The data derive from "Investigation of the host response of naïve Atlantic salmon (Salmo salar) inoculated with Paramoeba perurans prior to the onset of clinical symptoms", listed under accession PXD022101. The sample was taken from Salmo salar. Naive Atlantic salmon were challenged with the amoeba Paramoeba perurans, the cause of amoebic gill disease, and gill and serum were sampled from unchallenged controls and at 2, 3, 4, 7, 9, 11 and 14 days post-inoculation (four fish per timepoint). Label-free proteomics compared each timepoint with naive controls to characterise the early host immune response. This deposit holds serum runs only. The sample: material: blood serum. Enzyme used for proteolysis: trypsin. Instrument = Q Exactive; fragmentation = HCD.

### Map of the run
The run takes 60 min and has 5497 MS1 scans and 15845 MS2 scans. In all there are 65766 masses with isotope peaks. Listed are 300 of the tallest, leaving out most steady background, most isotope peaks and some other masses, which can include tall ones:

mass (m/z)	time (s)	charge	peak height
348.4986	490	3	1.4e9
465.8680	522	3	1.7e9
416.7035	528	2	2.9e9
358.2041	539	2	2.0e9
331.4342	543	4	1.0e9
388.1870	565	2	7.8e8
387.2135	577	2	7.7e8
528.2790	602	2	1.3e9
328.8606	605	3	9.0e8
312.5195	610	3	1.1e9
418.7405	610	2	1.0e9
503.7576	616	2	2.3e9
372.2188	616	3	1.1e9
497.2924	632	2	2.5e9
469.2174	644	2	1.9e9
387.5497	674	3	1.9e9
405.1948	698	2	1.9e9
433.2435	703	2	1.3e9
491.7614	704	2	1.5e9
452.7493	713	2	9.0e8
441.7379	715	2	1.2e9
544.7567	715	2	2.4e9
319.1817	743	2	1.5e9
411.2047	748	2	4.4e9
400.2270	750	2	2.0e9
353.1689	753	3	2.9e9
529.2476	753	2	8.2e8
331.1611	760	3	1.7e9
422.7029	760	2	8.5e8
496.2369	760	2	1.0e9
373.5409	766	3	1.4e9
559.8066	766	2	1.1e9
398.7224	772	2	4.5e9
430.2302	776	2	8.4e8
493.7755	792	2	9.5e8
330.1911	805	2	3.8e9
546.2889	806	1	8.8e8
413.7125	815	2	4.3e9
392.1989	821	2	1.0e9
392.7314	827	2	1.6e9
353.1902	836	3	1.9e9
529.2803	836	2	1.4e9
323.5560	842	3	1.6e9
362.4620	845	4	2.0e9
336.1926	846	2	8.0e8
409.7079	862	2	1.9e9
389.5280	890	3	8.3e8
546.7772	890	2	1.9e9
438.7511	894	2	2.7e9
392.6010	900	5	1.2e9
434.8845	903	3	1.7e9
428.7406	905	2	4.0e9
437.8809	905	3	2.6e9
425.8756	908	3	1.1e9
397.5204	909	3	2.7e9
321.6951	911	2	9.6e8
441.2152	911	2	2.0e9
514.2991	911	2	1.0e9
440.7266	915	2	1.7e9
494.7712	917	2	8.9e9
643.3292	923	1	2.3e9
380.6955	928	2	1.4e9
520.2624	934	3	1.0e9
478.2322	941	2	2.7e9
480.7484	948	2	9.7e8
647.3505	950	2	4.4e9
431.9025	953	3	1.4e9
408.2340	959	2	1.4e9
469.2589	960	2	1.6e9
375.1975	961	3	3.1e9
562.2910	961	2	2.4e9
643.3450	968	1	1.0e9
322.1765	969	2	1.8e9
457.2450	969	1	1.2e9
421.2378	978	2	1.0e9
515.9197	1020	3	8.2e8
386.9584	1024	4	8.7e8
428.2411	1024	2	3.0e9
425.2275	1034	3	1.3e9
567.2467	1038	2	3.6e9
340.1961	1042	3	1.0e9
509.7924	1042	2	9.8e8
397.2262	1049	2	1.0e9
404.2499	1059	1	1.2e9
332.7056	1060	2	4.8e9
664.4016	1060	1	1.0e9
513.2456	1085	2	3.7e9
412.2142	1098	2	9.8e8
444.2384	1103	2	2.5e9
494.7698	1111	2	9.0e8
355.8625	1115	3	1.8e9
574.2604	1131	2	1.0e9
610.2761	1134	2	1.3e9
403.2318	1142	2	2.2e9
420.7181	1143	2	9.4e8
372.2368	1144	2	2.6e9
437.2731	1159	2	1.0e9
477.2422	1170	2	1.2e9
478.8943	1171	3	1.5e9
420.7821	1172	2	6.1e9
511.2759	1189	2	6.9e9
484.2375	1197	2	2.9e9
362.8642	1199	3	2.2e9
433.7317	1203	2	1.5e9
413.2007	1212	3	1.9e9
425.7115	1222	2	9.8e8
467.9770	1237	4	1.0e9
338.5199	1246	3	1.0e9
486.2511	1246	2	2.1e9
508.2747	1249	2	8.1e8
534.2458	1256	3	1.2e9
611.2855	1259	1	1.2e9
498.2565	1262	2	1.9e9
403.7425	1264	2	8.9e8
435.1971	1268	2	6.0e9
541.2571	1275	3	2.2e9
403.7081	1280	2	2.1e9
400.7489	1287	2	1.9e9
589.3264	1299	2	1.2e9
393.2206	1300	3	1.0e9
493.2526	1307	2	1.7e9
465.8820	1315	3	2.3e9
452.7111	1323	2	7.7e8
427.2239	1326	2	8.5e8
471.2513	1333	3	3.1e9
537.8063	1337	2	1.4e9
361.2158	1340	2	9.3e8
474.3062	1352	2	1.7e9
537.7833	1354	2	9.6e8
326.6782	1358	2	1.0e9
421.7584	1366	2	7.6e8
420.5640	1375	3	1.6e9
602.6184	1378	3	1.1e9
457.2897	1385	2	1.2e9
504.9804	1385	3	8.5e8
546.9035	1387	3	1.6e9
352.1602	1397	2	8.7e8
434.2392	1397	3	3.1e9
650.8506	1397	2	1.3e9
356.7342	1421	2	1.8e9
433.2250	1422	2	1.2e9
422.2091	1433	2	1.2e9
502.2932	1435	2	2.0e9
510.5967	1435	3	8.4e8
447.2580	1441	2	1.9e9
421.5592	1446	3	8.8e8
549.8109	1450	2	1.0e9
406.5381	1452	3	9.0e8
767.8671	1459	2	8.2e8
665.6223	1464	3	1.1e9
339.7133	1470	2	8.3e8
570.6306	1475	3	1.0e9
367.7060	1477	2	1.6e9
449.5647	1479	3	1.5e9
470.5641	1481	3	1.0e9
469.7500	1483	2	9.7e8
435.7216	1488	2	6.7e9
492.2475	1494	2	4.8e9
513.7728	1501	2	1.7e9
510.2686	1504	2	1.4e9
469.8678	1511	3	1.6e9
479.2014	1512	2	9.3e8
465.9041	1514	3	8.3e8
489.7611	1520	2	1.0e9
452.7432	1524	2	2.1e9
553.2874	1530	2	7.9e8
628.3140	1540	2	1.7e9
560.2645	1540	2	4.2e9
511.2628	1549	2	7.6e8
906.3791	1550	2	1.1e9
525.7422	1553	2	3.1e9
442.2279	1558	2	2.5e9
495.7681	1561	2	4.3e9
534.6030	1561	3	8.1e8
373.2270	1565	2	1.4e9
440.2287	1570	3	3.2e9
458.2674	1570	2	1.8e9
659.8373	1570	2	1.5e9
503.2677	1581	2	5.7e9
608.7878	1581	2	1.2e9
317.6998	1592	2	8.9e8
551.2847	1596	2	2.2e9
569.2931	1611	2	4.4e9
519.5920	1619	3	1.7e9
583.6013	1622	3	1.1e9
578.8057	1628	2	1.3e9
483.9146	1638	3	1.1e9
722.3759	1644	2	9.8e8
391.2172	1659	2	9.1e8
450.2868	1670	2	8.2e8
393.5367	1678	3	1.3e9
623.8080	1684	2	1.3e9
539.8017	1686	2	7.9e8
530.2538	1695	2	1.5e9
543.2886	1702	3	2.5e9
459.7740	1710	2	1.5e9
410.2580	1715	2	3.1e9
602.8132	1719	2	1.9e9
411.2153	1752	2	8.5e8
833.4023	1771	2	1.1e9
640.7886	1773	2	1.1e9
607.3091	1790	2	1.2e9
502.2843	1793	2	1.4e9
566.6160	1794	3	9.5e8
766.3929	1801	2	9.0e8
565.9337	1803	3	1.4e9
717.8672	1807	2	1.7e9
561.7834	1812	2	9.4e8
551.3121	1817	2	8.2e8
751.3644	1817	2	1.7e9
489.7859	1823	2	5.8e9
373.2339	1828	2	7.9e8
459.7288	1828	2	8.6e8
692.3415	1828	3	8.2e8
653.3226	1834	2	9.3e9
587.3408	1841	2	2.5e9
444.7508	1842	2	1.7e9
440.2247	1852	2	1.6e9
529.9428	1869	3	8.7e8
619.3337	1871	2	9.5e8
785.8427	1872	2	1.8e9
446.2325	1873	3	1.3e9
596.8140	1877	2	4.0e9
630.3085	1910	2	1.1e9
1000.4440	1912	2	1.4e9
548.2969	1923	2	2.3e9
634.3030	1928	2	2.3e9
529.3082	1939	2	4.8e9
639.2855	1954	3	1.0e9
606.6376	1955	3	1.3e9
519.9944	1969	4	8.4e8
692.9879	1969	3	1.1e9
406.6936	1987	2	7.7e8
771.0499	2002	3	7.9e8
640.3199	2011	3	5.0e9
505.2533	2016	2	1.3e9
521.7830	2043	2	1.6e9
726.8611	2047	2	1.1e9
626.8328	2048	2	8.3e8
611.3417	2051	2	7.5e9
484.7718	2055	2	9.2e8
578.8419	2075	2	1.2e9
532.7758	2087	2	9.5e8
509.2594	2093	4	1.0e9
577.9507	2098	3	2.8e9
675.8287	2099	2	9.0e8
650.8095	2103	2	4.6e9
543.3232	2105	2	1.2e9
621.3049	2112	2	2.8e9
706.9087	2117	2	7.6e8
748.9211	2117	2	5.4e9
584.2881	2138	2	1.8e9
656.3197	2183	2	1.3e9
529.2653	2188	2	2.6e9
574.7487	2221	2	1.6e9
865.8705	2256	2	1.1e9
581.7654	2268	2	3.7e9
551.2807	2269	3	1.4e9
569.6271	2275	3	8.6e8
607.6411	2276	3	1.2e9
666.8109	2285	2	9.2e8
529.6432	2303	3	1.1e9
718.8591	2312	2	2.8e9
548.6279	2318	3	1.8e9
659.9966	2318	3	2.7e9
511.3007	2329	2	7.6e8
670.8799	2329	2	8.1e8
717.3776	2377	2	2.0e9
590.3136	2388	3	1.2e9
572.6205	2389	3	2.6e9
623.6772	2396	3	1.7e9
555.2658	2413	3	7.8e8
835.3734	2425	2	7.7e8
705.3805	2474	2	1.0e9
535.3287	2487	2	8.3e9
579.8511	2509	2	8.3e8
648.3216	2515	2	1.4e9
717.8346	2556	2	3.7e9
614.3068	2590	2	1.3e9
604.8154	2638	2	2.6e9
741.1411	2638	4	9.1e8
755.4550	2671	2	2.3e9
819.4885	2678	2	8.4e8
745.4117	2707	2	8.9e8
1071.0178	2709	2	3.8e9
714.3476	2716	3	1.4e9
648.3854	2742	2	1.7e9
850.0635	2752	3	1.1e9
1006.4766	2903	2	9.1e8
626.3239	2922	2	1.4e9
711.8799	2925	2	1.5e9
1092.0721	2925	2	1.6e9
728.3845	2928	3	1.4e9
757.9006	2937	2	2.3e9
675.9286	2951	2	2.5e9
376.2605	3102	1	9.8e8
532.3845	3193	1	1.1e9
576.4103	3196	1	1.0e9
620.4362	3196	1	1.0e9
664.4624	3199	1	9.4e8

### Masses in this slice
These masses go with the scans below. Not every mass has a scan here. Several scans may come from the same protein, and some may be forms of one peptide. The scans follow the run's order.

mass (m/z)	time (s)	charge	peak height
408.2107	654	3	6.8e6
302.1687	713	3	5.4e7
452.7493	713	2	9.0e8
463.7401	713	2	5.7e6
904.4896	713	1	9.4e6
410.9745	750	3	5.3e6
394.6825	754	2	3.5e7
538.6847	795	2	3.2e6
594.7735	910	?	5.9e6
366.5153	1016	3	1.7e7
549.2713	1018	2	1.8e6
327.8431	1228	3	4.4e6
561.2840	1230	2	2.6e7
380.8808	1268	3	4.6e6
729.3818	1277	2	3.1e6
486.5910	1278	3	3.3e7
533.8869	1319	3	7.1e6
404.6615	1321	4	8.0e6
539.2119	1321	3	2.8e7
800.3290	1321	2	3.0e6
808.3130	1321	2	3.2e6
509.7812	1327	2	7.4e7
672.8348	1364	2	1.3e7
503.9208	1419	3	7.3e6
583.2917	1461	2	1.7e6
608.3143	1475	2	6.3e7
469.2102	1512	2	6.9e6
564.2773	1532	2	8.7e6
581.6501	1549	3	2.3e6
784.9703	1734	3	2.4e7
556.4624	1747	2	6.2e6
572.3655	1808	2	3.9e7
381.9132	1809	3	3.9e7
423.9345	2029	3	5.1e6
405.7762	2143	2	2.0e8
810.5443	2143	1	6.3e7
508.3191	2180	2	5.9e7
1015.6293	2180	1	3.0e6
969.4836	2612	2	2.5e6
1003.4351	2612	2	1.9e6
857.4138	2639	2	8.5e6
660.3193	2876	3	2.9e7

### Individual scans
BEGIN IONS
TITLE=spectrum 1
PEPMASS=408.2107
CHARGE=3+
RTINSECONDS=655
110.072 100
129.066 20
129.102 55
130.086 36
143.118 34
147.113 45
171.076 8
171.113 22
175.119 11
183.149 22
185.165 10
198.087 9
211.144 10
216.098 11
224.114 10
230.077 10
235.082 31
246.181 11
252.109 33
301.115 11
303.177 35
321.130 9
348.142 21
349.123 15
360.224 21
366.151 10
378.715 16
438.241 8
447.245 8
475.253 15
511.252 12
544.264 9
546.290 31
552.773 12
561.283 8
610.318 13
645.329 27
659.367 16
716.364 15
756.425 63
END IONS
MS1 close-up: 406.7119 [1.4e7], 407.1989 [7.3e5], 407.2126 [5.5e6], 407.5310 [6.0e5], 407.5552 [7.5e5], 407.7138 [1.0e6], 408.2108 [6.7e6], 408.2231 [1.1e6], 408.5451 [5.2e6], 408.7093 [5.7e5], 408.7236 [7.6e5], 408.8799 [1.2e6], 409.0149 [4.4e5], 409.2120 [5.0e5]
Assignments:
110.072,imm H
756.425,y7
129.102,y1-18
147.113,y1
130.086,y1-17
252.109,internal NH
546.290,y5
183.149,internal PL-28
360.224,y3
659.367,y6
378.715,y7^2
475.253,y4
610.318,internal PLADNV
552.773,y10-17^2
511.252,internal PLADN
301.115,internal ADN
246.181,y2
216.098,b2
224.114,internal NH-28
366.151,internal NNH
211.144,internal PL
230.077,internal DN
198.087,b2-18
447.245,y8^2
438.241,y8-18^2
561.283,y10^2
Proposed peptide: TNNHPLADNVK, probability 0.99
From: Basement membrane-specific heparan sulfate proteoglycan core protein (LOC106592278, A0ABM3CJF6)

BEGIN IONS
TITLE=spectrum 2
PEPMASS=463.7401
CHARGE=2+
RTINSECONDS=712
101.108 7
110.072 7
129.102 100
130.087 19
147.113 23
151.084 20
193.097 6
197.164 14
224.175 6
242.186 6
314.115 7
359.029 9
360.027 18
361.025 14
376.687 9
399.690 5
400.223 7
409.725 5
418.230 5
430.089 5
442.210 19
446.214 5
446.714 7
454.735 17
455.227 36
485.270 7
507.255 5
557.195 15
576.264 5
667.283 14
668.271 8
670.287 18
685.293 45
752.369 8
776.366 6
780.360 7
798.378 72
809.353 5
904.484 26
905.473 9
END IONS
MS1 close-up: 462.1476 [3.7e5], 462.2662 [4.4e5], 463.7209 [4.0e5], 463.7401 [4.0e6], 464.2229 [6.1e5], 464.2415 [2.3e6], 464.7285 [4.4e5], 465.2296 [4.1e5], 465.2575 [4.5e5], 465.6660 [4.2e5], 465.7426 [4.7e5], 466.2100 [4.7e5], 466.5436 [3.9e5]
Assignments:
129.102,y1-18
798.378,y6
685.293,y5
455.227,precursor-17^2
147.113,y1
130.087,y1-17
454.735,precursor-18^2
667.283,b5
752.369,a6
668.271,y5-17
101.108,a1
780.360,b6
224.175,b2-18
242.186,b2
507.255,b4
399.690,y6^2
Proposed peptide: KLQDC(+57.02)IK + a sodium ion in place of a proton (+21.982 Da) (site open), probability 0.90
From: Complement component C9 (c9, A0A1S3LT49)

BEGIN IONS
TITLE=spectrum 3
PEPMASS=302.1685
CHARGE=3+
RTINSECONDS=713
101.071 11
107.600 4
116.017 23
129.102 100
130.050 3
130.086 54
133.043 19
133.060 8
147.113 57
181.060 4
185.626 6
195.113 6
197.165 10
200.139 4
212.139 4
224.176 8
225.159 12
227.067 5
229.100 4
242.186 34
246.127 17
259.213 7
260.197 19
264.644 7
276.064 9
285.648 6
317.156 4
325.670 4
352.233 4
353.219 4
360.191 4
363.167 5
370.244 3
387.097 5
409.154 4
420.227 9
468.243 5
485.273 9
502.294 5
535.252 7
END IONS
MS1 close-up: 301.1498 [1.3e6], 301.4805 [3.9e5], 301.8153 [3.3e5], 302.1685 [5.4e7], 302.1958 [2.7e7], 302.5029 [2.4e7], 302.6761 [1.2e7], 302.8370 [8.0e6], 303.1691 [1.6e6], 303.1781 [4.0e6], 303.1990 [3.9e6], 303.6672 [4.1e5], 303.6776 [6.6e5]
Compared with scan 2, the neutral mass is about 21.98 Da lighter. Shared peaks include that scan's b2 and y1. Shifted by that mass: scan 2's b4 to 485.273.
Assignments:
129.102,y1-18
147.113,y1
130.086,y1-17
242.186,b2
133.043,imm C(cam)
260.197,y2
225.159,b2-17
101.071,imm Q
276.064,internal DC(+57.02)
485.273,b4
420.227,y3
224.176,b2-18
535.252,y4
185.626,b3^2
468.243,b4-17
353.219,b3-17
352.233,b3-18
370.244,b3
Proposed peptide: KLQDC(+57.02)IK, probability 0.99
From: Complement component C9 (c9, A0A1S3LT49)

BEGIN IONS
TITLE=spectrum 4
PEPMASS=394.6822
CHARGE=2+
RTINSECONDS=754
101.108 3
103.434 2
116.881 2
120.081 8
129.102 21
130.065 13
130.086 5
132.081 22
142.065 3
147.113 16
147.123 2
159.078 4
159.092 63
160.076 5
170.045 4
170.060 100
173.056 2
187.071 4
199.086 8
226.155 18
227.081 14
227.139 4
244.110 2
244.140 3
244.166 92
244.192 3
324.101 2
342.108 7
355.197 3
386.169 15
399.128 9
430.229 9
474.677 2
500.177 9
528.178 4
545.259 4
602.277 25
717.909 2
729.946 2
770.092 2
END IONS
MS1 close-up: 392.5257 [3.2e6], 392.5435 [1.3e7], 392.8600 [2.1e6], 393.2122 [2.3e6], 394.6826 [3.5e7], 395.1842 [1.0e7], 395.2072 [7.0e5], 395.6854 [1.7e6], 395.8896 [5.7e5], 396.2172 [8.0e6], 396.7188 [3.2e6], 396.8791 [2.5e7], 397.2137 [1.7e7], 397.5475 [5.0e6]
Assignments:
244.166,y2
159.092,imm W
602.277,y6
129.102,y1-18
226.155,y2-18
147.113,y1
386.169,precursor-17^2
430.229,y4
130.086,y1-17
187.071,internal GE
159.078,internal GE-28
227.139,y2-17
545.259,y5
101.108,imm K
355.197,y3-18
173.056,internal GD
244.110,b2
Proposed peptide: WGDGEPK, probability 0.99
From: Mannose-binding protein C (MBL2, B5XEZ1)

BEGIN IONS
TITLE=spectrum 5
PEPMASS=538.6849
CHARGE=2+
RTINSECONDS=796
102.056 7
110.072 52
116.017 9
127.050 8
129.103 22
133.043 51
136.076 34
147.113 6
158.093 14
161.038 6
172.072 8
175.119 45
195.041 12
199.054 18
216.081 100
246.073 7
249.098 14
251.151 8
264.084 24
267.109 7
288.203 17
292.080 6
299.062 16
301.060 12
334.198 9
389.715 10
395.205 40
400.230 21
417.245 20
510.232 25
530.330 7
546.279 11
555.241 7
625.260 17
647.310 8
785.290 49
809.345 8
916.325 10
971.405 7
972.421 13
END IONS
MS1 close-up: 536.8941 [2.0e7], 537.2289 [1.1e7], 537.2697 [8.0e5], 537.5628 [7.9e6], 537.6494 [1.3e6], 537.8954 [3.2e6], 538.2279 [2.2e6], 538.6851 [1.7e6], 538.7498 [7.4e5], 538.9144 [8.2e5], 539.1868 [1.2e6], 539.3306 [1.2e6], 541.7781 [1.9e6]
Assignments:
133.043,a1
785.290,y6
175.119,y1
395.205,y3
136.076,imm Y
510.232,y4
264.084,a2
625.260,y5
158.093,y1-17
916.325,y7
292.080,b2
Proposed peptide: C(+57.02)MC(+57.02)DDGYR, probability 0.99
From: Vitamin K-dependent protein S (pros1, A0ABM3D9X1)

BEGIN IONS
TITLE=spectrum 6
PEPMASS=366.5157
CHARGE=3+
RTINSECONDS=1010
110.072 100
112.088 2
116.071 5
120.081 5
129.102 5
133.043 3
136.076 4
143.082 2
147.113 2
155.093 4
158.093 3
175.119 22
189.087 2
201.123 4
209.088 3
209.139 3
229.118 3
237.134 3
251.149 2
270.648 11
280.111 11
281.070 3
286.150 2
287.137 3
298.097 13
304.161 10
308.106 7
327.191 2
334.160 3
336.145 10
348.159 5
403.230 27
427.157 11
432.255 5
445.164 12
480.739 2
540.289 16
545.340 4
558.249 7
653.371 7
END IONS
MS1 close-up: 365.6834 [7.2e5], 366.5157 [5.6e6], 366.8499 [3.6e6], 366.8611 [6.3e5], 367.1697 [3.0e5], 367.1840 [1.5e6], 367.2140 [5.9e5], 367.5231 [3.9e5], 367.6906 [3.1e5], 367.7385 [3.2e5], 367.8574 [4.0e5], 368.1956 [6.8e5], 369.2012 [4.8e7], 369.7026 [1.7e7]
Assignments:
110.072,imm H
403.230,y3
175.119,y1
540.289,y4
298.097,b2
445.164,b3
280.111,internal C(+57.02)F-28
270.648,y4^2
427.157,b3-18
304.161,y2
558.249,b4
308.106,internal C(+57.02)F
653.371,y5
120.081,imm F
348.159,b5^2
201.123,internal VE-28
133.043,imm C(cam)
209.139,internal HV-28
237.134,internal HV
287.137,y2-17
229.118,internal VE
158.093,y1-17
286.150,y2-18
251.149,internal LH
327.191,y5^2
480.739,y7^2
112.088,imm R-17
Proposed peptide: HC(+57.02)FLHVER, probability 0.99
From: Vitamin K-dependent protein S (pros1, A0ABM3D9X1)

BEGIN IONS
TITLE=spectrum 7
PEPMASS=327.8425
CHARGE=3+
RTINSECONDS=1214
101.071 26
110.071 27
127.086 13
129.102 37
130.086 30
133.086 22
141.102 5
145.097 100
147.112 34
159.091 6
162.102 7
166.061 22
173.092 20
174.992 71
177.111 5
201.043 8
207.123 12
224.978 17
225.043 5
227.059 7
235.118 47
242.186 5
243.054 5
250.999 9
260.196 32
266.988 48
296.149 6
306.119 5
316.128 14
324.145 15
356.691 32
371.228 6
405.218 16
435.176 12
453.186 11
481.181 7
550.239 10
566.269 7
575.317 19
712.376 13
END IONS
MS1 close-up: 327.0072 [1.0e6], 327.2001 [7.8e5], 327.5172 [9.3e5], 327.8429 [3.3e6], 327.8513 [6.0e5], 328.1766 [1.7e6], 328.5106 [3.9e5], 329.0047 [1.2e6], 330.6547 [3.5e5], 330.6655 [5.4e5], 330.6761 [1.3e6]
Assignments:
145.097,a2
235.118,internal PH
129.102,y1-18
147.112,y1
356.691,y5^2
260.196,y2
130.086,y1-17
110.071,imm H
173.092,b2
575.317,y4
405.218,y6^2
324.145,internal HW
316.128,internal WE
712.376,y5
207.123,internal PH-28
435.176,internal HWE-18
453.186,internal HWE
550.239,internal PHWE
566.269,internal HWEI
159.091,imm W
371.228,y3-18
296.149,internal HW-28
242.186,y2-18
Proposed peptide: TAPHWEIK, probability 0.99
From: Selenoprotein Pb (selenop2, A0A1S3LYL7)

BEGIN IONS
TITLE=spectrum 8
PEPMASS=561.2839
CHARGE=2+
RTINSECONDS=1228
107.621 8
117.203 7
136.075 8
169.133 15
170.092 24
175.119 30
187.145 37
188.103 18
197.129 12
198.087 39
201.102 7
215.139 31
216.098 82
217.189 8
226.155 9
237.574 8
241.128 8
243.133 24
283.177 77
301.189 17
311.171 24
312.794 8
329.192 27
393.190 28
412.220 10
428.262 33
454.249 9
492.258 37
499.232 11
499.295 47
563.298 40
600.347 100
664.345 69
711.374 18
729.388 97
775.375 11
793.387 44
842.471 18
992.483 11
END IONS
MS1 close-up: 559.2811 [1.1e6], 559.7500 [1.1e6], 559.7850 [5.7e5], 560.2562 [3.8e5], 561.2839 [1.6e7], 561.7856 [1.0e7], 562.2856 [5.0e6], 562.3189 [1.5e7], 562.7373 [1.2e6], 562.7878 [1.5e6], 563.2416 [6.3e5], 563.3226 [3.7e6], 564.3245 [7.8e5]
Assignments:
600.347,y6-64
729.388,y7-64
216.098,b3
664.345,y6
499.295,y5-64
793.387,y7
563.298,y5
198.087,b3-18
492.258,y4
187.145,internal TL-28
428.262,y4-64
215.139,internal TL
175.119,y1
393.190,y3
329.192,y3-64
243.133,internal LE
311.171,b4-18
711.374,b8-18
188.103,a3
842.471,y8-64
197.129,internal TL-18
775.375,y7-18
Proposed peptide: GGTLETAVAM(+15.99)R, probability 0.99
From: Complement component C9 (c9, A0A1S3LT49)

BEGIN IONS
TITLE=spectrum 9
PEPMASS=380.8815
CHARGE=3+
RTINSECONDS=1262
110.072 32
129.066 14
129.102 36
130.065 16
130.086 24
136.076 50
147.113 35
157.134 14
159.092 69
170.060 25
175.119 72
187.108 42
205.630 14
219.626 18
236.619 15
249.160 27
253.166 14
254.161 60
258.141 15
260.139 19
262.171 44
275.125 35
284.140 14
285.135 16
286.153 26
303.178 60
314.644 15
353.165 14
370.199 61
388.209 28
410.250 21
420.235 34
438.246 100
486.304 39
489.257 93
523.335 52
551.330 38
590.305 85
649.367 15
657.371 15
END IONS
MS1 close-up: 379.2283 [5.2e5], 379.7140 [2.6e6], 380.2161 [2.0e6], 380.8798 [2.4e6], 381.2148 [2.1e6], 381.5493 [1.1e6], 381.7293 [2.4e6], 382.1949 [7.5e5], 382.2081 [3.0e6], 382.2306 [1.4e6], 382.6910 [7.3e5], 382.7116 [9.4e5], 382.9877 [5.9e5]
Assignments:
438.246,b4
489.257,y3
590.305,y4
175.119,y1
159.092,imm W
303.178,y2
254.161,b2
523.335,a5
551.330,b5
420.235,b4-18
286.153,y2-17
410.250,a4
219.626,b4^2
236.619,y3-17^2
Proposed peptide: PRPSITWQR, probability 0.99
From: Basement membrane-specific heparan sulfate proteoglycan core protein (LOC106592278, A0ABM3CJF6)

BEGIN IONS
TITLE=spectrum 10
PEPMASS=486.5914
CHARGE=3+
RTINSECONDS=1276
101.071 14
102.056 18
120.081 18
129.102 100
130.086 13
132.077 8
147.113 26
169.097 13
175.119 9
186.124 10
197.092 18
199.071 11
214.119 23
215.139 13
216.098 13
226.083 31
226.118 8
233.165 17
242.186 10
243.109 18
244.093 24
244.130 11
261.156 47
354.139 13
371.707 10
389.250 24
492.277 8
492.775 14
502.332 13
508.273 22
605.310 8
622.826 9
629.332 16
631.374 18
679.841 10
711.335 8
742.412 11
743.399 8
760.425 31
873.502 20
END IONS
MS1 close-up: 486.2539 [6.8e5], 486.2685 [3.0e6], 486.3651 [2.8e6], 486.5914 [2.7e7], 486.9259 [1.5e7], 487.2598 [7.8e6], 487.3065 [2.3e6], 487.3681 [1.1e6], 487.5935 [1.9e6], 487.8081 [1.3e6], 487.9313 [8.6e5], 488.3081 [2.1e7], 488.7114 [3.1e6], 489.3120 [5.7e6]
Assignments:
129.102,y1-18
261.156,y2
226.083,internal NE-18
760.425,y6
147.113,y1
389.250,y3
244.093,internal NE
214.119,b2
873.502,y7
243.109,internal NQ
197.092,b2-17
102.056,imm E
631.374,y5
101.071,imm Q
492.775,y8-17^2
216.098,internal NE-28
502.332,y4
130.086,y1-17
742.412,y6-18
244.130,y2-17
679.841,y11^2
186.124,a2
242.186,internal LK
371.707,y6-18^2
622.826,y10^2
492.277,y8-18^2
743.399,y6-17
Proposed peptide: VNENQLEELKNK, probability 0.99
From: a variant or close relative of Complement C1q subcomponent subunit B (LOC106597563, A0A1S3QRS8)

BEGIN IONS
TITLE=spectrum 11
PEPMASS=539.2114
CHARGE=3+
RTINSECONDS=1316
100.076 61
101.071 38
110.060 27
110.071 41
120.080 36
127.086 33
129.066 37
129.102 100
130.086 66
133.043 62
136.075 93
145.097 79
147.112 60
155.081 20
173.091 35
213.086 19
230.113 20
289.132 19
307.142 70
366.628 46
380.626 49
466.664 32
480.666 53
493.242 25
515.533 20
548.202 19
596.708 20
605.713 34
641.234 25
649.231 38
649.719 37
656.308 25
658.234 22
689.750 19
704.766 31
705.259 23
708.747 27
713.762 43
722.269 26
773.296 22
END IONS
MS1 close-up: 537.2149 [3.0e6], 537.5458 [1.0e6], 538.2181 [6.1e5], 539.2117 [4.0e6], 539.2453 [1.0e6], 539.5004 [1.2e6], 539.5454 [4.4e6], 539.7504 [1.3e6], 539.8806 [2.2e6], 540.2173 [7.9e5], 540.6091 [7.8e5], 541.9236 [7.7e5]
Assignments:
129.102,y1-18
136.075,imm Y
145.097,a2
307.142,y2
130.086,y1-17
133.043,imm C(cam)
147.112,y1
713.762,y11-17^2
649.231,y10-18^2
101.071,imm Q
173.091,b2
722.269,y11^2
493.242,y4
656.308,y5
658.234,y10^2
155.081,b2-18
230.113,internal TQ
515.533,y12^3
289.132,y2-18
Proposed peptide: ATQEYEAEYSVC(+57.02)K with a calcium ion in place of two protons (+37.947 Da) (unlocalised), probability 0.90
From: Complement component C9 (c9, A0A1S3LT49)

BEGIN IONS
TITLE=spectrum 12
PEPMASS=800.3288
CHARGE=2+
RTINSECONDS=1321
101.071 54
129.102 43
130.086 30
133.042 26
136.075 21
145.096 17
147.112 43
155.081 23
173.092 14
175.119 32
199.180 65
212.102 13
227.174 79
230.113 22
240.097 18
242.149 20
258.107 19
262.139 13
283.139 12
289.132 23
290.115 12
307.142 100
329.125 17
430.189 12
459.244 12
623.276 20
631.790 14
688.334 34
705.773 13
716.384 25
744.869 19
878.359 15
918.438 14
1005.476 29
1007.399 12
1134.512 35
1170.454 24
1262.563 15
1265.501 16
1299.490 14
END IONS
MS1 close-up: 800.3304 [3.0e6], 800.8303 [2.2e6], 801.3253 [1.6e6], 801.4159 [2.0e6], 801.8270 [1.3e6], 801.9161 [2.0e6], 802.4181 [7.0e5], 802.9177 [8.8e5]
Relative to scan 11, this peptide measures about 15.97 Da lighter. The peaks in common include scan 11's b2, y1 and y2.
Assignments:
307.142,y2
101.071,imm Q
129.102,y1-18
147.112,y1
130.086,y1-17
133.042,imm C(cam)
1170.454,y9
289.132,y2-18
155.081,b2-18
136.075,imm Y
145.096,a2
878.359,y7
173.092,b2
1299.490,y10
705.773,y11-17^2
1007.399,y8
290.115,y2-17
283.139,b3-18
430.189,b4
Proposed peptide: ATQEYEAEYSVC(+57.02)K and a sodium ion in place of a proton (+21.982 Da), position not fixed by the fragments, probability 0.90
From: Complement component C9 (c9, A0A1S3LT49)

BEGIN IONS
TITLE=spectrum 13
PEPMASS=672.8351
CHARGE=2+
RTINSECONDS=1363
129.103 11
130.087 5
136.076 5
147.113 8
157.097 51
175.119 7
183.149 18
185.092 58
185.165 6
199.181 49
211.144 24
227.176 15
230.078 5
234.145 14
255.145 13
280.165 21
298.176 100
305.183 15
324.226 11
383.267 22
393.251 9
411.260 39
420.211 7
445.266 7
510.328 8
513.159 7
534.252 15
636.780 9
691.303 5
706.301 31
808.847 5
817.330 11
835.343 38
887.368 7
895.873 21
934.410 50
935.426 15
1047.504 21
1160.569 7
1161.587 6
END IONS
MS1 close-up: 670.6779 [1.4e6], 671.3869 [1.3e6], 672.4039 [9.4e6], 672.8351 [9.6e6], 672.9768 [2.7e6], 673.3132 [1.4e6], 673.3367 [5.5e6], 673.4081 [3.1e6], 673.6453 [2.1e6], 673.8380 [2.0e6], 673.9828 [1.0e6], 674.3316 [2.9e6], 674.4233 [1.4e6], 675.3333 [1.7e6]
Assignments:
298.176,b3
185.092,b2
157.097,a2
934.410,y9
199.181,internal LL-28
411.260,b4
835.343,y8
706.301,y7
211.144,internal PL
383.267,a4
1047.504,y10
280.165,b3-18
183.149,internal PL-28
534.252,y5
305.183,y3
227.176,internal LL
234.145,y2
324.226,internal PLL
129.103,y1-18
817.330,y8-18
393.251,b4-18
147.113,y1
510.328,b5
420.211,y4
130.087,y1-17
230.078,internal DN
Proposed peptide: SPLLVEGDNDASK, probability 0.99
From: Selenoprotein Pb (selenop2, A0A1S3LYL7)

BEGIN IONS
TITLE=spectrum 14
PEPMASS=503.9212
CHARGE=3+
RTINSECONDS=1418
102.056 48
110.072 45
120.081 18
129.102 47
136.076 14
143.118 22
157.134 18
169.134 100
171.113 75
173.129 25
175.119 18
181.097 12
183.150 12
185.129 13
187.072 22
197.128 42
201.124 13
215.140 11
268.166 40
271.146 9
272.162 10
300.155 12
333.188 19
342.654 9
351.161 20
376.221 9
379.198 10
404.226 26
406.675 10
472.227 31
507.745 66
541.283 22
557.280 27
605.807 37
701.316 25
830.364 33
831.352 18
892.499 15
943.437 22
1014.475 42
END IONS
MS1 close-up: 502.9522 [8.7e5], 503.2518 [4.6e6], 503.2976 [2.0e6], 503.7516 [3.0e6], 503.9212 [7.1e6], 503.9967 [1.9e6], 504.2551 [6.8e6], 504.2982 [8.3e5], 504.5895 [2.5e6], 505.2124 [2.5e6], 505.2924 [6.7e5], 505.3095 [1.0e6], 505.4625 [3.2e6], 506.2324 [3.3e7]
Assignments:
169.134,internal PV-28
171.113,b2
507.745,y9^2
102.056,imm E
110.072,imm H
197.128,internal PV
1014.475,y9
268.166,internal PVA
605.807,y11^2
830.364,y7
472.227,y8^2
557.280,y10^2
404.226,y4
701.316,y6
187.072,internal GE
541.283,y5
943.437,y8
143.118,a2
351.161,y6^2
333.188,y3
175.119,y1
157.134,internal AL-28
185.129,internal AL
300.155,b3
406.675,y7-18^2
379.198,b4-18
272.162,a3
271.146,y5^2
342.654,y6-17^2
Proposed peptide: LGEPVALEC(+57.02)HATGR, probability 0.99
From: Basement membrane-specific heparan sulfate proteoglycan core protein (LOC106592278, A0ABM3CJF6)

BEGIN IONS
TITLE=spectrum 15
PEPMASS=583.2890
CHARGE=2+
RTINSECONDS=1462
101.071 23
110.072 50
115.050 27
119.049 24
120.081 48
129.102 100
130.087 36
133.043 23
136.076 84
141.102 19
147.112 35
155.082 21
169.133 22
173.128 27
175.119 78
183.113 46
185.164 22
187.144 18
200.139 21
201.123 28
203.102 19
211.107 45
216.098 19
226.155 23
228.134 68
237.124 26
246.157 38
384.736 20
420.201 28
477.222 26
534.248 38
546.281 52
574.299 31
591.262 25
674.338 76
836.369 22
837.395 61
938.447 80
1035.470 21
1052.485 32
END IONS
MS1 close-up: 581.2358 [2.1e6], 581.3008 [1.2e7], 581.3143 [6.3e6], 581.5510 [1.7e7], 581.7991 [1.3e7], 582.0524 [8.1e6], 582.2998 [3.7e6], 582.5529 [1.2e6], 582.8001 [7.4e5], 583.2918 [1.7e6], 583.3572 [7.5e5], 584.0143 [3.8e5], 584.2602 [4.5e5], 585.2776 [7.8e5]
Assignments:
136.076,imm Y
938.447,y7
175.119,y1
674.338,y5
228.134,b2
837.395,y6
546.281,y4
211.107,b2-17
246.157,y2
1052.485,y8
101.071,imm Q
1035.470,y8-17
200.139,a2
216.098,internal NT
Proposed peptide: INTYQNWAR, probability 0.99
From: Complement component C9 (c9, A0A1S3LT49)

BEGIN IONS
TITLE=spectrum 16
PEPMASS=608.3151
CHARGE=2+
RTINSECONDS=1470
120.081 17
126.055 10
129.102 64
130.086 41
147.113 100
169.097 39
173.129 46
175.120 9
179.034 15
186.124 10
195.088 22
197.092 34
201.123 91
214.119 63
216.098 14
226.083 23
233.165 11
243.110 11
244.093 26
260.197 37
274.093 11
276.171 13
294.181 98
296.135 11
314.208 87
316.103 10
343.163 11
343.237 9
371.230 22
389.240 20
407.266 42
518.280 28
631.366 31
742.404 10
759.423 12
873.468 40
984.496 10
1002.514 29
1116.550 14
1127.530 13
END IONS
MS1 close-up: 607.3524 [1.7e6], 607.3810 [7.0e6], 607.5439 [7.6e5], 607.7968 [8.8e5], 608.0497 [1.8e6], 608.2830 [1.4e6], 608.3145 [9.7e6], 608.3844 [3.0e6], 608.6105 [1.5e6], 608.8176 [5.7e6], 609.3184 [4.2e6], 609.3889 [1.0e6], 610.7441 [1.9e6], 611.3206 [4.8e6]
Relative to scan 10, this peptide measures about 242.14 Da lighter. Recurring here: scan 10's b2 and y1. Moved by the same mass: scan 10's y4 to 260.197 (y2 here), y5 to 389.240 (y3 here), y6 to 518.280 (y4 here), y7 to 631.366 (y5 here).
Assignments:
147.113,y1
129.102,y1-18
214.119,b2
130.086,y1-17
873.468,y7
260.197,y2
197.092,b2-17
631.366,y5
1002.514,y8
518.280,y4
244.093,internal NE
226.083,internal NE-18
371.230,y3-18
389.240,y3
1116.550,y9
216.098,internal NE-28
759.423,y6
243.110,internal NQ
343.163,b3
186.124,a2
984.496,y8-18
742.404,y6-17
Proposed peptide: VNENQLEELK, probability 0.99
From: a variant or close relative of Complement C1q subcomponent subunit B (LOC106597563, A0A1S3QRS8)

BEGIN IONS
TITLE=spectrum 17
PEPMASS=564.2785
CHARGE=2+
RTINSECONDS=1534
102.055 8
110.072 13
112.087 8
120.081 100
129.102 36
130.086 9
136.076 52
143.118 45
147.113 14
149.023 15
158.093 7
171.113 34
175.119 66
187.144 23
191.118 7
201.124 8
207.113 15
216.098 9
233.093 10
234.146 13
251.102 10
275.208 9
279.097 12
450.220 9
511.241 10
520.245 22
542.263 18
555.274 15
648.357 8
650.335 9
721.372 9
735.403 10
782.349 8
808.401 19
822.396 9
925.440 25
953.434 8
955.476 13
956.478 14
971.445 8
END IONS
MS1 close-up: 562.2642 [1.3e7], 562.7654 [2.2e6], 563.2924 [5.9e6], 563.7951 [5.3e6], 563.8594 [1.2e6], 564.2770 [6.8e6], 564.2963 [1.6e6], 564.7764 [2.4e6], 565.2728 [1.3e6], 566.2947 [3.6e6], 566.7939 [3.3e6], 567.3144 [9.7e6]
Assignments:
175.119,y1
925.440,a10
555.274,precursor-18^2
822.396,b9
216.098,b3
112.087,imm R-17
648.357,y6
953.434,b10
782.349,y7-17
158.093,y1-17
Proposed peptide: GGTLETAVAMR plus a sodium ion in place of a proton (+21.982 Da), site not determined, probability 0.30
From: Complement component C9 (c9, A0A1S3LT49), if the peptide is right

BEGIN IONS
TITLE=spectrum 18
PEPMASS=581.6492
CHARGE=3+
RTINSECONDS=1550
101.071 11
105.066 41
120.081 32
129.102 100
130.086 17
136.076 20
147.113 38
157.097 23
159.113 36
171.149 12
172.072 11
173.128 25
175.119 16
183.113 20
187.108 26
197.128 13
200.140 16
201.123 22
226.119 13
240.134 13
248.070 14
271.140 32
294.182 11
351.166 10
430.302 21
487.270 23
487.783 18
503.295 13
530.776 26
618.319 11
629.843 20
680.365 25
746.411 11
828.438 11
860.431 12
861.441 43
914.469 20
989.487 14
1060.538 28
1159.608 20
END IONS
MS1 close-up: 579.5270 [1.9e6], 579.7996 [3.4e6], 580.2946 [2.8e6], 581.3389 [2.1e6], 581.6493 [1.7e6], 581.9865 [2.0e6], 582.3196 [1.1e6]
Assignments:
129.102,a2
861.441,y7
271.140,b3
1060.538,y9
530.776,y9^2
173.128,internal TV-28
680.365,y12^2
157.097,b2
201.123,internal TV
1159.608,y10
183.113,internal TV-18
629.843,y11^2
175.119,y1
503.295,y4
101.071,imm Q
172.072,internal GN
746.411,y6
618.319,y5
Proposed peptide: VGNLTVVAQDKDNLTR, probability 0.99
From: Aspartate aminotransferase (LOC106564367, A0ABM3CJZ4)

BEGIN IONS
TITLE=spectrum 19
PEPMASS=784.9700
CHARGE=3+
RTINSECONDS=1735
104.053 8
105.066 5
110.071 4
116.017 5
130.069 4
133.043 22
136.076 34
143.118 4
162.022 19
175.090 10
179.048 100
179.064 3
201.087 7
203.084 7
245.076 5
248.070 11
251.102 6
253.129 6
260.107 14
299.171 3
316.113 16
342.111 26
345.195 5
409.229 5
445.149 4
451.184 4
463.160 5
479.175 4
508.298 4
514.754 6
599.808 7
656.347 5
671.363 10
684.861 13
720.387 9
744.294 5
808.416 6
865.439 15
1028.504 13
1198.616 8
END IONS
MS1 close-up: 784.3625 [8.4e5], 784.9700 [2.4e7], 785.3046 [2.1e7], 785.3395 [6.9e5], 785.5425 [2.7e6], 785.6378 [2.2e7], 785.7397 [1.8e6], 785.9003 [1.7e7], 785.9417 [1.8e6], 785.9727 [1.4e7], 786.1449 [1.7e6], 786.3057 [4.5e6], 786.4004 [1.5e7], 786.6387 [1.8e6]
Assignments:
179.048,y1
136.076,imm Y
342.111,y2
133.043,imm C(cam)
316.113,internal AED
248.070,b2
201.087,internal AE
744.294,b7-17
463.160,b4
245.076,internal ED
445.149,b4-18
479.175,internal AEDY
299.171,internal QGL
Proposed peptide: SC(+57.02)NTQGLSGATC(+57.02)SGDTVAEDYC(+57.02), probability 0.60
From: Complement component C9 (c9, A0A1S3LT49), if the peptide is right

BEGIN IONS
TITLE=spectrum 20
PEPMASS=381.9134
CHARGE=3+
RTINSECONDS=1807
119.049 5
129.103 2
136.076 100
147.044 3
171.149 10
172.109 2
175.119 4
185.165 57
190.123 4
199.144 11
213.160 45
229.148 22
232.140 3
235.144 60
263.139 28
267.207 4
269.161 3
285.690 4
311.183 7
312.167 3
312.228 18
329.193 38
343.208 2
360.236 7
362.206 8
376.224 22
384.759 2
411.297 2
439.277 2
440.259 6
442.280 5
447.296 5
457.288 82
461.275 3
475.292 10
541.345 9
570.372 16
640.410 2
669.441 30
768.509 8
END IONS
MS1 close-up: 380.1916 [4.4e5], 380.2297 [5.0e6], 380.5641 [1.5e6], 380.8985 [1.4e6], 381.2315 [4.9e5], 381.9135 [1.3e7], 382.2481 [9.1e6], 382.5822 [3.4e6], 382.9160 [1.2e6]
Assignments:
136.076,imm Y
457.288,y4
235.144,a2
185.165,internal VI-28
213.160,internal VI
669.441,y6
263.139,b2
376.224,b3
229.148,y4^2
312.228,internal VIV
570.372,y5
199.144,internal VV
475.292,b4
171.149,internal VV-28
768.509,y7
360.236,y3
311.183,internal PGR
440.259,y4-17
447.296,a4
285.690,y5^2
384.759,y7^2
129.103,y1-18
172.109,y3-17^2
343.208,y3-17
411.297,internal VIVV
439.277,y4-18
Proposed peptide: YVIVVIPGRK, probability 0.99
From: Uncharacterized protein isoform X1 (LOC106581124, A0ABM3DIW4)

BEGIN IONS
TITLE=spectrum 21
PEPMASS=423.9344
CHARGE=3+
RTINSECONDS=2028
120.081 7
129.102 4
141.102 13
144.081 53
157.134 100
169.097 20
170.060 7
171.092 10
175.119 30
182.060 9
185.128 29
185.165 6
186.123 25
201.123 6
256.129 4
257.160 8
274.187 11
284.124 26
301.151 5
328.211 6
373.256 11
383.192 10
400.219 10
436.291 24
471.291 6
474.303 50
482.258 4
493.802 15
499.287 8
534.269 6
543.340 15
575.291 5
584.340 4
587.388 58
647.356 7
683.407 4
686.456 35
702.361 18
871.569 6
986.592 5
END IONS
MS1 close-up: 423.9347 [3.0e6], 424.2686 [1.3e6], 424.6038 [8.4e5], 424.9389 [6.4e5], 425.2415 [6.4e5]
Assignments:
157.134,a2
587.388,y5
474.303,y4
686.456,y6
175.119,y1
185.128,b2
436.291,y7^2
493.802,y8^2
543.340,y9^2
274.187,y2
373.256,y3
400.219,internal VDK(+57.02)
257.160,y2-17
499.287,internal VDK(+57.02)V
201.123,internal TV
871.569,y7
986.592,y8
301.151,internal DK(+57.02)
683.407,b6
584.340,b5
Proposed peptide: ALVDK(+57.02)VITVVR, probability 0.90
From: Complement component C9 (c9, A0A1S3LT49)

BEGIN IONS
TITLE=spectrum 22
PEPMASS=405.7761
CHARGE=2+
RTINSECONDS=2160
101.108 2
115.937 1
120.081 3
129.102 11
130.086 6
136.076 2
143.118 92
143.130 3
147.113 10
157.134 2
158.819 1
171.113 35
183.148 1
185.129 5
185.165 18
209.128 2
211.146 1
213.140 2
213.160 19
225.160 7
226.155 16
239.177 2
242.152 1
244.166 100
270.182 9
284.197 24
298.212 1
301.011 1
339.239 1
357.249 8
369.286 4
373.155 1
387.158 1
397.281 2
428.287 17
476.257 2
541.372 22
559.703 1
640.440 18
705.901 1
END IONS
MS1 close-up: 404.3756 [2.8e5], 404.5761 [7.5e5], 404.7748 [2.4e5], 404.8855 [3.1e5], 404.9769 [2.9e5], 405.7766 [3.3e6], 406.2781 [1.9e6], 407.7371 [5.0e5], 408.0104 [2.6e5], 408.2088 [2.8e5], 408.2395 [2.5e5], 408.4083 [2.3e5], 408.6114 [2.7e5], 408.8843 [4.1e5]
Assignments:
244.166,y2
143.118,a2
171.113,b2
284.197,internal VLA
541.372,y5
213.160,internal LV
185.165,internal LV-28
640.440,y6
428.287,y4
226.155,y2-18
129.102,y1-18
147.113,y1
270.182,b3
357.249,y3
130.086,y1-17
185.129,internal LA
397.281,internal LVLA
101.108,imm K
157.134,internal LA-28
298.212,internal LAL
339.239,y3-18
183.148,internal LP-28
211.146,internal LP
Proposed peptide: GLVLALPK, probability 0.99
From: Mannose-binding protein C (MBL2, B5XEZ1)

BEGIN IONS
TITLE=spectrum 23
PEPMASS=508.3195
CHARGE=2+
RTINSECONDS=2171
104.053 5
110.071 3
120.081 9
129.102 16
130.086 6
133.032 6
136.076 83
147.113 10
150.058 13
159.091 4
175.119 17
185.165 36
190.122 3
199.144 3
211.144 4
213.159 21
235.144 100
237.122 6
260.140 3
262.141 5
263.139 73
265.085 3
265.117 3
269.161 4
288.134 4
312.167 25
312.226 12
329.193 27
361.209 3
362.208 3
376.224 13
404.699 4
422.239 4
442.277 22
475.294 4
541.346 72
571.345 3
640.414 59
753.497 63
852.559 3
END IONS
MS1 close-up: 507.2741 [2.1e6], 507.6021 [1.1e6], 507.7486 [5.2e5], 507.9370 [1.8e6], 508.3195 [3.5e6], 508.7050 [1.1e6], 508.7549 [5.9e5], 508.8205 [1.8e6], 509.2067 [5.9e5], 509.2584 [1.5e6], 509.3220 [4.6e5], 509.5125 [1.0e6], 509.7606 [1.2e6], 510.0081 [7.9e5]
Relative to scan 20, the neutral mass is about 128.09 Da lighter. The peaks in common include scan 20's b2, b3 and b4. Moved by the same mass: that scan's y4 to 329.193 (y3 here), y5 to 442.277 (y4 here), y6 to 541.346 (y5 here), y7 to 640.414 (y6 here).
Assignments:
235.144,a2
136.076,imm Y
263.139,b2
541.346,y5
753.497,y7
640.414,y6
185.165,internal VI-28
329.193,y3
312.167,y3-17
442.277,y4
213.159,internal VI
175.119,y1
376.224,b3
312.226,internal VIV
475.294,b4
211.144,internal IP
852.559,y8
199.144,internal VV
Proposed peptide: YVIVVIPGR, probability 0.99
From: Uncharacterized protein isoform X1 (LOC106581124, A0ABM3DIW4)

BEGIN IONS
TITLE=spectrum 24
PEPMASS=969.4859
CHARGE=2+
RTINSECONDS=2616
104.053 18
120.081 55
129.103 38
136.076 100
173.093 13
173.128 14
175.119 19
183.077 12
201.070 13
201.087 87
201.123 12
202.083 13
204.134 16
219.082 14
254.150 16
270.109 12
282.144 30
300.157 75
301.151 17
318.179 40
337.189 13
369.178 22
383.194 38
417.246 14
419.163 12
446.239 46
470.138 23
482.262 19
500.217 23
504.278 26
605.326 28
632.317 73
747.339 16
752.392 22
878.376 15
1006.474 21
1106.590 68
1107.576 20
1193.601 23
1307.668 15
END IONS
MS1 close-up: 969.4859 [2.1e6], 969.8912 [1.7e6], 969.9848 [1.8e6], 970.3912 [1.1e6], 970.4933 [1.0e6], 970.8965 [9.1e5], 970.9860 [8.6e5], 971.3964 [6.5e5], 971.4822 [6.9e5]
Assignments:
201.087,b2
300.157,b3
1106.590,y11
120.081,imm F
318.179,y3
129.103,y1-18
282.144,b3-18
605.326,y6
504.278,y5
1193.601,y12
500.217,b5-18
752.392,y7
104.053,imm M
301.151,y3-17
204.134,y2
1307.668,y13
173.128,internal SI-28
219.082,internal MS
417.246,y4
202.083,internal NS
173.093,a2
201.070,internal MS-18
183.077,b2-18
201.123,internal SI
Proposed peptide: EAVMSINSPGSLFTSVNGK, probability 0.99
From: Vitamin K-dependent protein S (pros1, A0ABM3D9X1)

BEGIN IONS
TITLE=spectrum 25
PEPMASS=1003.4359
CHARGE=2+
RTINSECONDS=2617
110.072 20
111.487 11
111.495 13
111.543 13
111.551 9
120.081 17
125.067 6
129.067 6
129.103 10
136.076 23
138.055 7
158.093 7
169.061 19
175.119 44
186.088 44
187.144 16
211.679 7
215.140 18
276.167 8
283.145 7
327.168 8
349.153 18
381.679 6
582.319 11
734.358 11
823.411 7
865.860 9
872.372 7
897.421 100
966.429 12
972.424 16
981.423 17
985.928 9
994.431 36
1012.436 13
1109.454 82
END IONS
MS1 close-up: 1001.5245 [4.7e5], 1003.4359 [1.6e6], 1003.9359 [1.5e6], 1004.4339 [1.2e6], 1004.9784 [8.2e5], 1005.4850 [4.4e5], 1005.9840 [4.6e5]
Assignments:
897.421,y7
1109.454,b9
175.119,y1
186.088,b2
994.431,b8
136.076,imm Y
110.072,imm H
169.061,b2-17
349.153,b3
120.081,imm F
966.429,a8
734.358,y6
865.860,b14^2
276.167,y2
158.093,a2
Proposed peptide: GQYFSFLEDYGTHYTR with a sodium ion in place of a proton (+21.982 Da) (unlocalised), probability 0.40
From: Complement component C9 (c9, A0A1S3LT49), if the peptide is right

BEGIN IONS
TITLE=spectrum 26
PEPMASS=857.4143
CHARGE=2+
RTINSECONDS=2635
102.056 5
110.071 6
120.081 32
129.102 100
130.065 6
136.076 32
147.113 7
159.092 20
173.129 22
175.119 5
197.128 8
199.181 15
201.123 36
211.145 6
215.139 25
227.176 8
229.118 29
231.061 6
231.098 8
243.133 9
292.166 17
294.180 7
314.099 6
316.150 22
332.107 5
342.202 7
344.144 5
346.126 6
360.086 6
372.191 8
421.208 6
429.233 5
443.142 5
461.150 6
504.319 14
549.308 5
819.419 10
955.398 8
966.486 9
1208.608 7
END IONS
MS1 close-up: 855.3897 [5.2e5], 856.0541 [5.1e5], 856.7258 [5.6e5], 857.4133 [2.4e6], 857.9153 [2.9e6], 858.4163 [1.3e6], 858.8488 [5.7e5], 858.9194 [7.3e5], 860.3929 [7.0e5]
Assignments: no assignments
Proposed peptide: unknown

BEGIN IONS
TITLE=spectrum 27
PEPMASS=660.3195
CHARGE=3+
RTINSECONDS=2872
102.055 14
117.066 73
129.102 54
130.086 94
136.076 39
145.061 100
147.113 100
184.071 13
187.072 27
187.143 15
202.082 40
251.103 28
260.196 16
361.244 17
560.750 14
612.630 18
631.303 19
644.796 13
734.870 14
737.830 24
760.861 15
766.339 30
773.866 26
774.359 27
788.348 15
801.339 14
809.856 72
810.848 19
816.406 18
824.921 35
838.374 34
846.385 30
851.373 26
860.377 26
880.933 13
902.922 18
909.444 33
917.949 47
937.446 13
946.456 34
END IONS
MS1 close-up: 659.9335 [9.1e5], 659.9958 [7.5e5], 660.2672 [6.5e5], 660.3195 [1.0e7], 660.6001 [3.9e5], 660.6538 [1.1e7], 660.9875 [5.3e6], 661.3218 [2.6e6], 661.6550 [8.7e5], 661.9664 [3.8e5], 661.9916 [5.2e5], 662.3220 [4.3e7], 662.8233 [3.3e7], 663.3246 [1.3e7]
Assignments:
145.061,b2
147.113,y1
130.086,y1-17
117.066,a2
129.102,y1-18
917.949,y15^2
202.082,b3
136.076,imm Y
824.921,y13^2
946.456,y16^2
187.072,internal GE
816.406,y13-17^2
361.244,y3
260.196,y2
734.870,y12-17^2
102.055,imm E
184.071,b3-18
937.446,y16-18^2
Proposed peptide: SGGEYQLIYVLNQDTIK with a calcium ion in place of two protons (+37.947 Da) (unlocalised), probability 0.40
From: Complement component C9 (c9, A0A1S3LT49), if the peptide is right

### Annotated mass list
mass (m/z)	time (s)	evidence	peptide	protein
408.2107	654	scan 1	TNNHPLADNVK	Basement membrane-specific heparan sulfate proteoglycan core protein (A0ABM3CJF6)
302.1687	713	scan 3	KLQDC(+57.02)IK	Complement component C9 (A0A1S3LT49)
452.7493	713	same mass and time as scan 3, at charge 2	KLQDC(+57.02)IK	Complement component C9 (A0A1S3LT49)
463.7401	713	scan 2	KLQDC(+57.02)IK with a sodium ion in place of a proton (+21.982 Da) (unlocalised)	Complement component C9 (A0A1S3LT49)
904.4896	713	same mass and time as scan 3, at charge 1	KLQDC(+57.02)IK	Complement component C9 (A0A1S3LT49)
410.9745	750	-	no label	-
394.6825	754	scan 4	WGDGEPK	MBL2
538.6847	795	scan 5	C(+57.02)MC(+57.02)DDGYR	pros1
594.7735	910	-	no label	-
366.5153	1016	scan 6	HC(+57.02)FLHVER	pros1
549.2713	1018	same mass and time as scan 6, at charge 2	HC(+57.02)FLHVER	pros1
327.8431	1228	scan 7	TAPHWEIK	selenop2
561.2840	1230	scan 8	GGTLETAVAM(+15.99)R	Complement component C9 (A0A1S3LT49)
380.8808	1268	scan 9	PRPSITWQR	Basement membrane-specific heparan sulfate proteoglycan core protein (A0ABM3CJF6)
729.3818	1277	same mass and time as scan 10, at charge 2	VNENQLEELKNK	a variant or close relative of Complement C1q subcomponent subunit B (A0A1S3QRS8)
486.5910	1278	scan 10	VNENQLEELKNK	a variant or close relative of Complement C1q subcomponent subunit B (A0A1S3QRS8)
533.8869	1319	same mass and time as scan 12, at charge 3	ATQEYEAEYSVC(+57.02)K with a sodium ion in place of a proton (+21.982 Da); the site is not settled	Complement component C9 (A0A1S3LT49)
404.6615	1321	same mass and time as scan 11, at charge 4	ATQEYEAEYSVC(+57.02)K plus a calcium ion in place of two protons (+37.947 Da), site not determined	Complement component C9 (A0A1S3LT49)
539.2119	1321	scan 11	ATQEYEAEYSVC(+57.02)K plus a calcium ion in place of two protons (+37.947 Da), site not determined	Complement component C9 (A0A1S3LT49)
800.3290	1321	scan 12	ATQEYEAEYSVC(+57.02)K with a sodium ion in place of a proton (+21.982 Da); the site is not settled	Complement component C9 (A0A1S3LT49)
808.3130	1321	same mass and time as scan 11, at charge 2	ATQEYEAEYSVC(+57.02)K + a calcium ion in place of two protons (+37.947 Da) (site open)	Complement component C9 (A0A1S3LT49)
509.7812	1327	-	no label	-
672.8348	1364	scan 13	SPLLVEGDNDASK	selenop2
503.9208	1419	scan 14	LGEPVALEC(+57.02)HATGR	Basement membrane-specific heparan sulfate proteoglycan core protein (A0ABM3CJF6)
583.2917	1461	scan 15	INTYQNWAR	Complement component C9 (A0A1S3LT49)
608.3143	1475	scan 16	VNENQLEELK	a variant or close relative of Complement C1q subcomponent subunit B (A0A1S3QRS8)
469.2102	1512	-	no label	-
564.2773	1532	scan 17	GGTLETAVAMR + a sodium ion in place of a proton (+21.982 Da) (site open) (only a guess)	Complement component C9 (A0A1S3LT49), if the peptide is right
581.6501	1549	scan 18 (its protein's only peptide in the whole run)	VGNLTVVAQDKDNLTR	Aspartate aminotransferase (A0ABM3CJZ4) (rests on one peptide)
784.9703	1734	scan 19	SC(+57.02)NTQGLSGATC(+57.02)SGDTVAEDYC(+57.02) (uncertain)	Complement component C9 (A0A1S3LT49), if the peptide is right
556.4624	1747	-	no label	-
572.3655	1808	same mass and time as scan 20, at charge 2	YVIVVIPGRK	Uncharacterized protein isoform X1 (A0ABM3DIW4)
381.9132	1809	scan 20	YVIVVIPGRK	Uncharacterized protein isoform X1 (A0ABM3DIW4)
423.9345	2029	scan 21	ALVDK(+57.02)VITVVR	Complement component C9 (A0A1S3LT49)
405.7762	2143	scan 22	GLVLALPK	MBL2
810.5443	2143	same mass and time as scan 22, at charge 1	GLVLALPK	MBL2
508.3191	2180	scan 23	YVIVVIPGR	Uncharacterized protein isoform X1 (A0ABM3DIW4)
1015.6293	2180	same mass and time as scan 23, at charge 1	YVIVVIPGR	Uncharacterized protein isoform X1 (A0ABM3DIW4)
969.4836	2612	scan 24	EAVMSINSPGSLFTSVNGK	pros1
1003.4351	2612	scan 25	GQYFSFLEDYGTHYTR, carrying a sodium ion in place of a proton (+21.982 Da) at an undetermined site (only a guess)	Complement component C9 (A0A1S3LT49), if the peptide is right
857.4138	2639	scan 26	no label	-
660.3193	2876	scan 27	SGGEYQLIYVLNQDTIK plus a calcium ion in place of two protons (+37.947 Da), site not determined (only a guess)	Complement component C9 (A0A1S3LT49), if the peptide is right

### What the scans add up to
- Scans 1, 9 and 14: 3 peptides of Basement membrane-specific heparan sulfate proteoglycan core protein (LOC106592278, A0ABM3CJF6). These scans cover residues 59-69 and 127-149 of its 384 residues.
- Scans 2, 3, 8, 11, 12, 15 and 21: 5 peptides of Complement component C9 (c9, A0A1S3LT49). These scans cover residues 374-380, 419-440, 451-459 and 496-508 of its 602 residues. Scans 17, 19, 25 and 27 may belong here too.
- Scans 4 and 22: 2 peptides of Mannose-binding protein C (MBL2, B5XEZ1). These scans cover residues 149-156 and 201-207 of its 240 residues.
- Scans 5, 6 and 24: 3 peptides of Vitamin K-dependent protein S (pros1, A0ABM3D9X1). These scans cover residues 184-191, 404-422 and 475-482 of its 685 residues.
- Scans 7 and 13: 2 peptides of Selenoprotein Pb (selenop2, A0A1S3LYL7). These scans cover residues 21-33 and 37-44 of its 277 residues.
- Scans 10 and 16: 2 peptides of Complement C1q subcomponent subunit B (LOC106597563, A0A1S3QRS8) or of its close relatives.
- Scans 20 and 23: 2 peptides of Uncharacterized protein isoform X1 (LOC106581124, A0ABM3DIW4). These scans cover residues 298-307 of its 330 residues.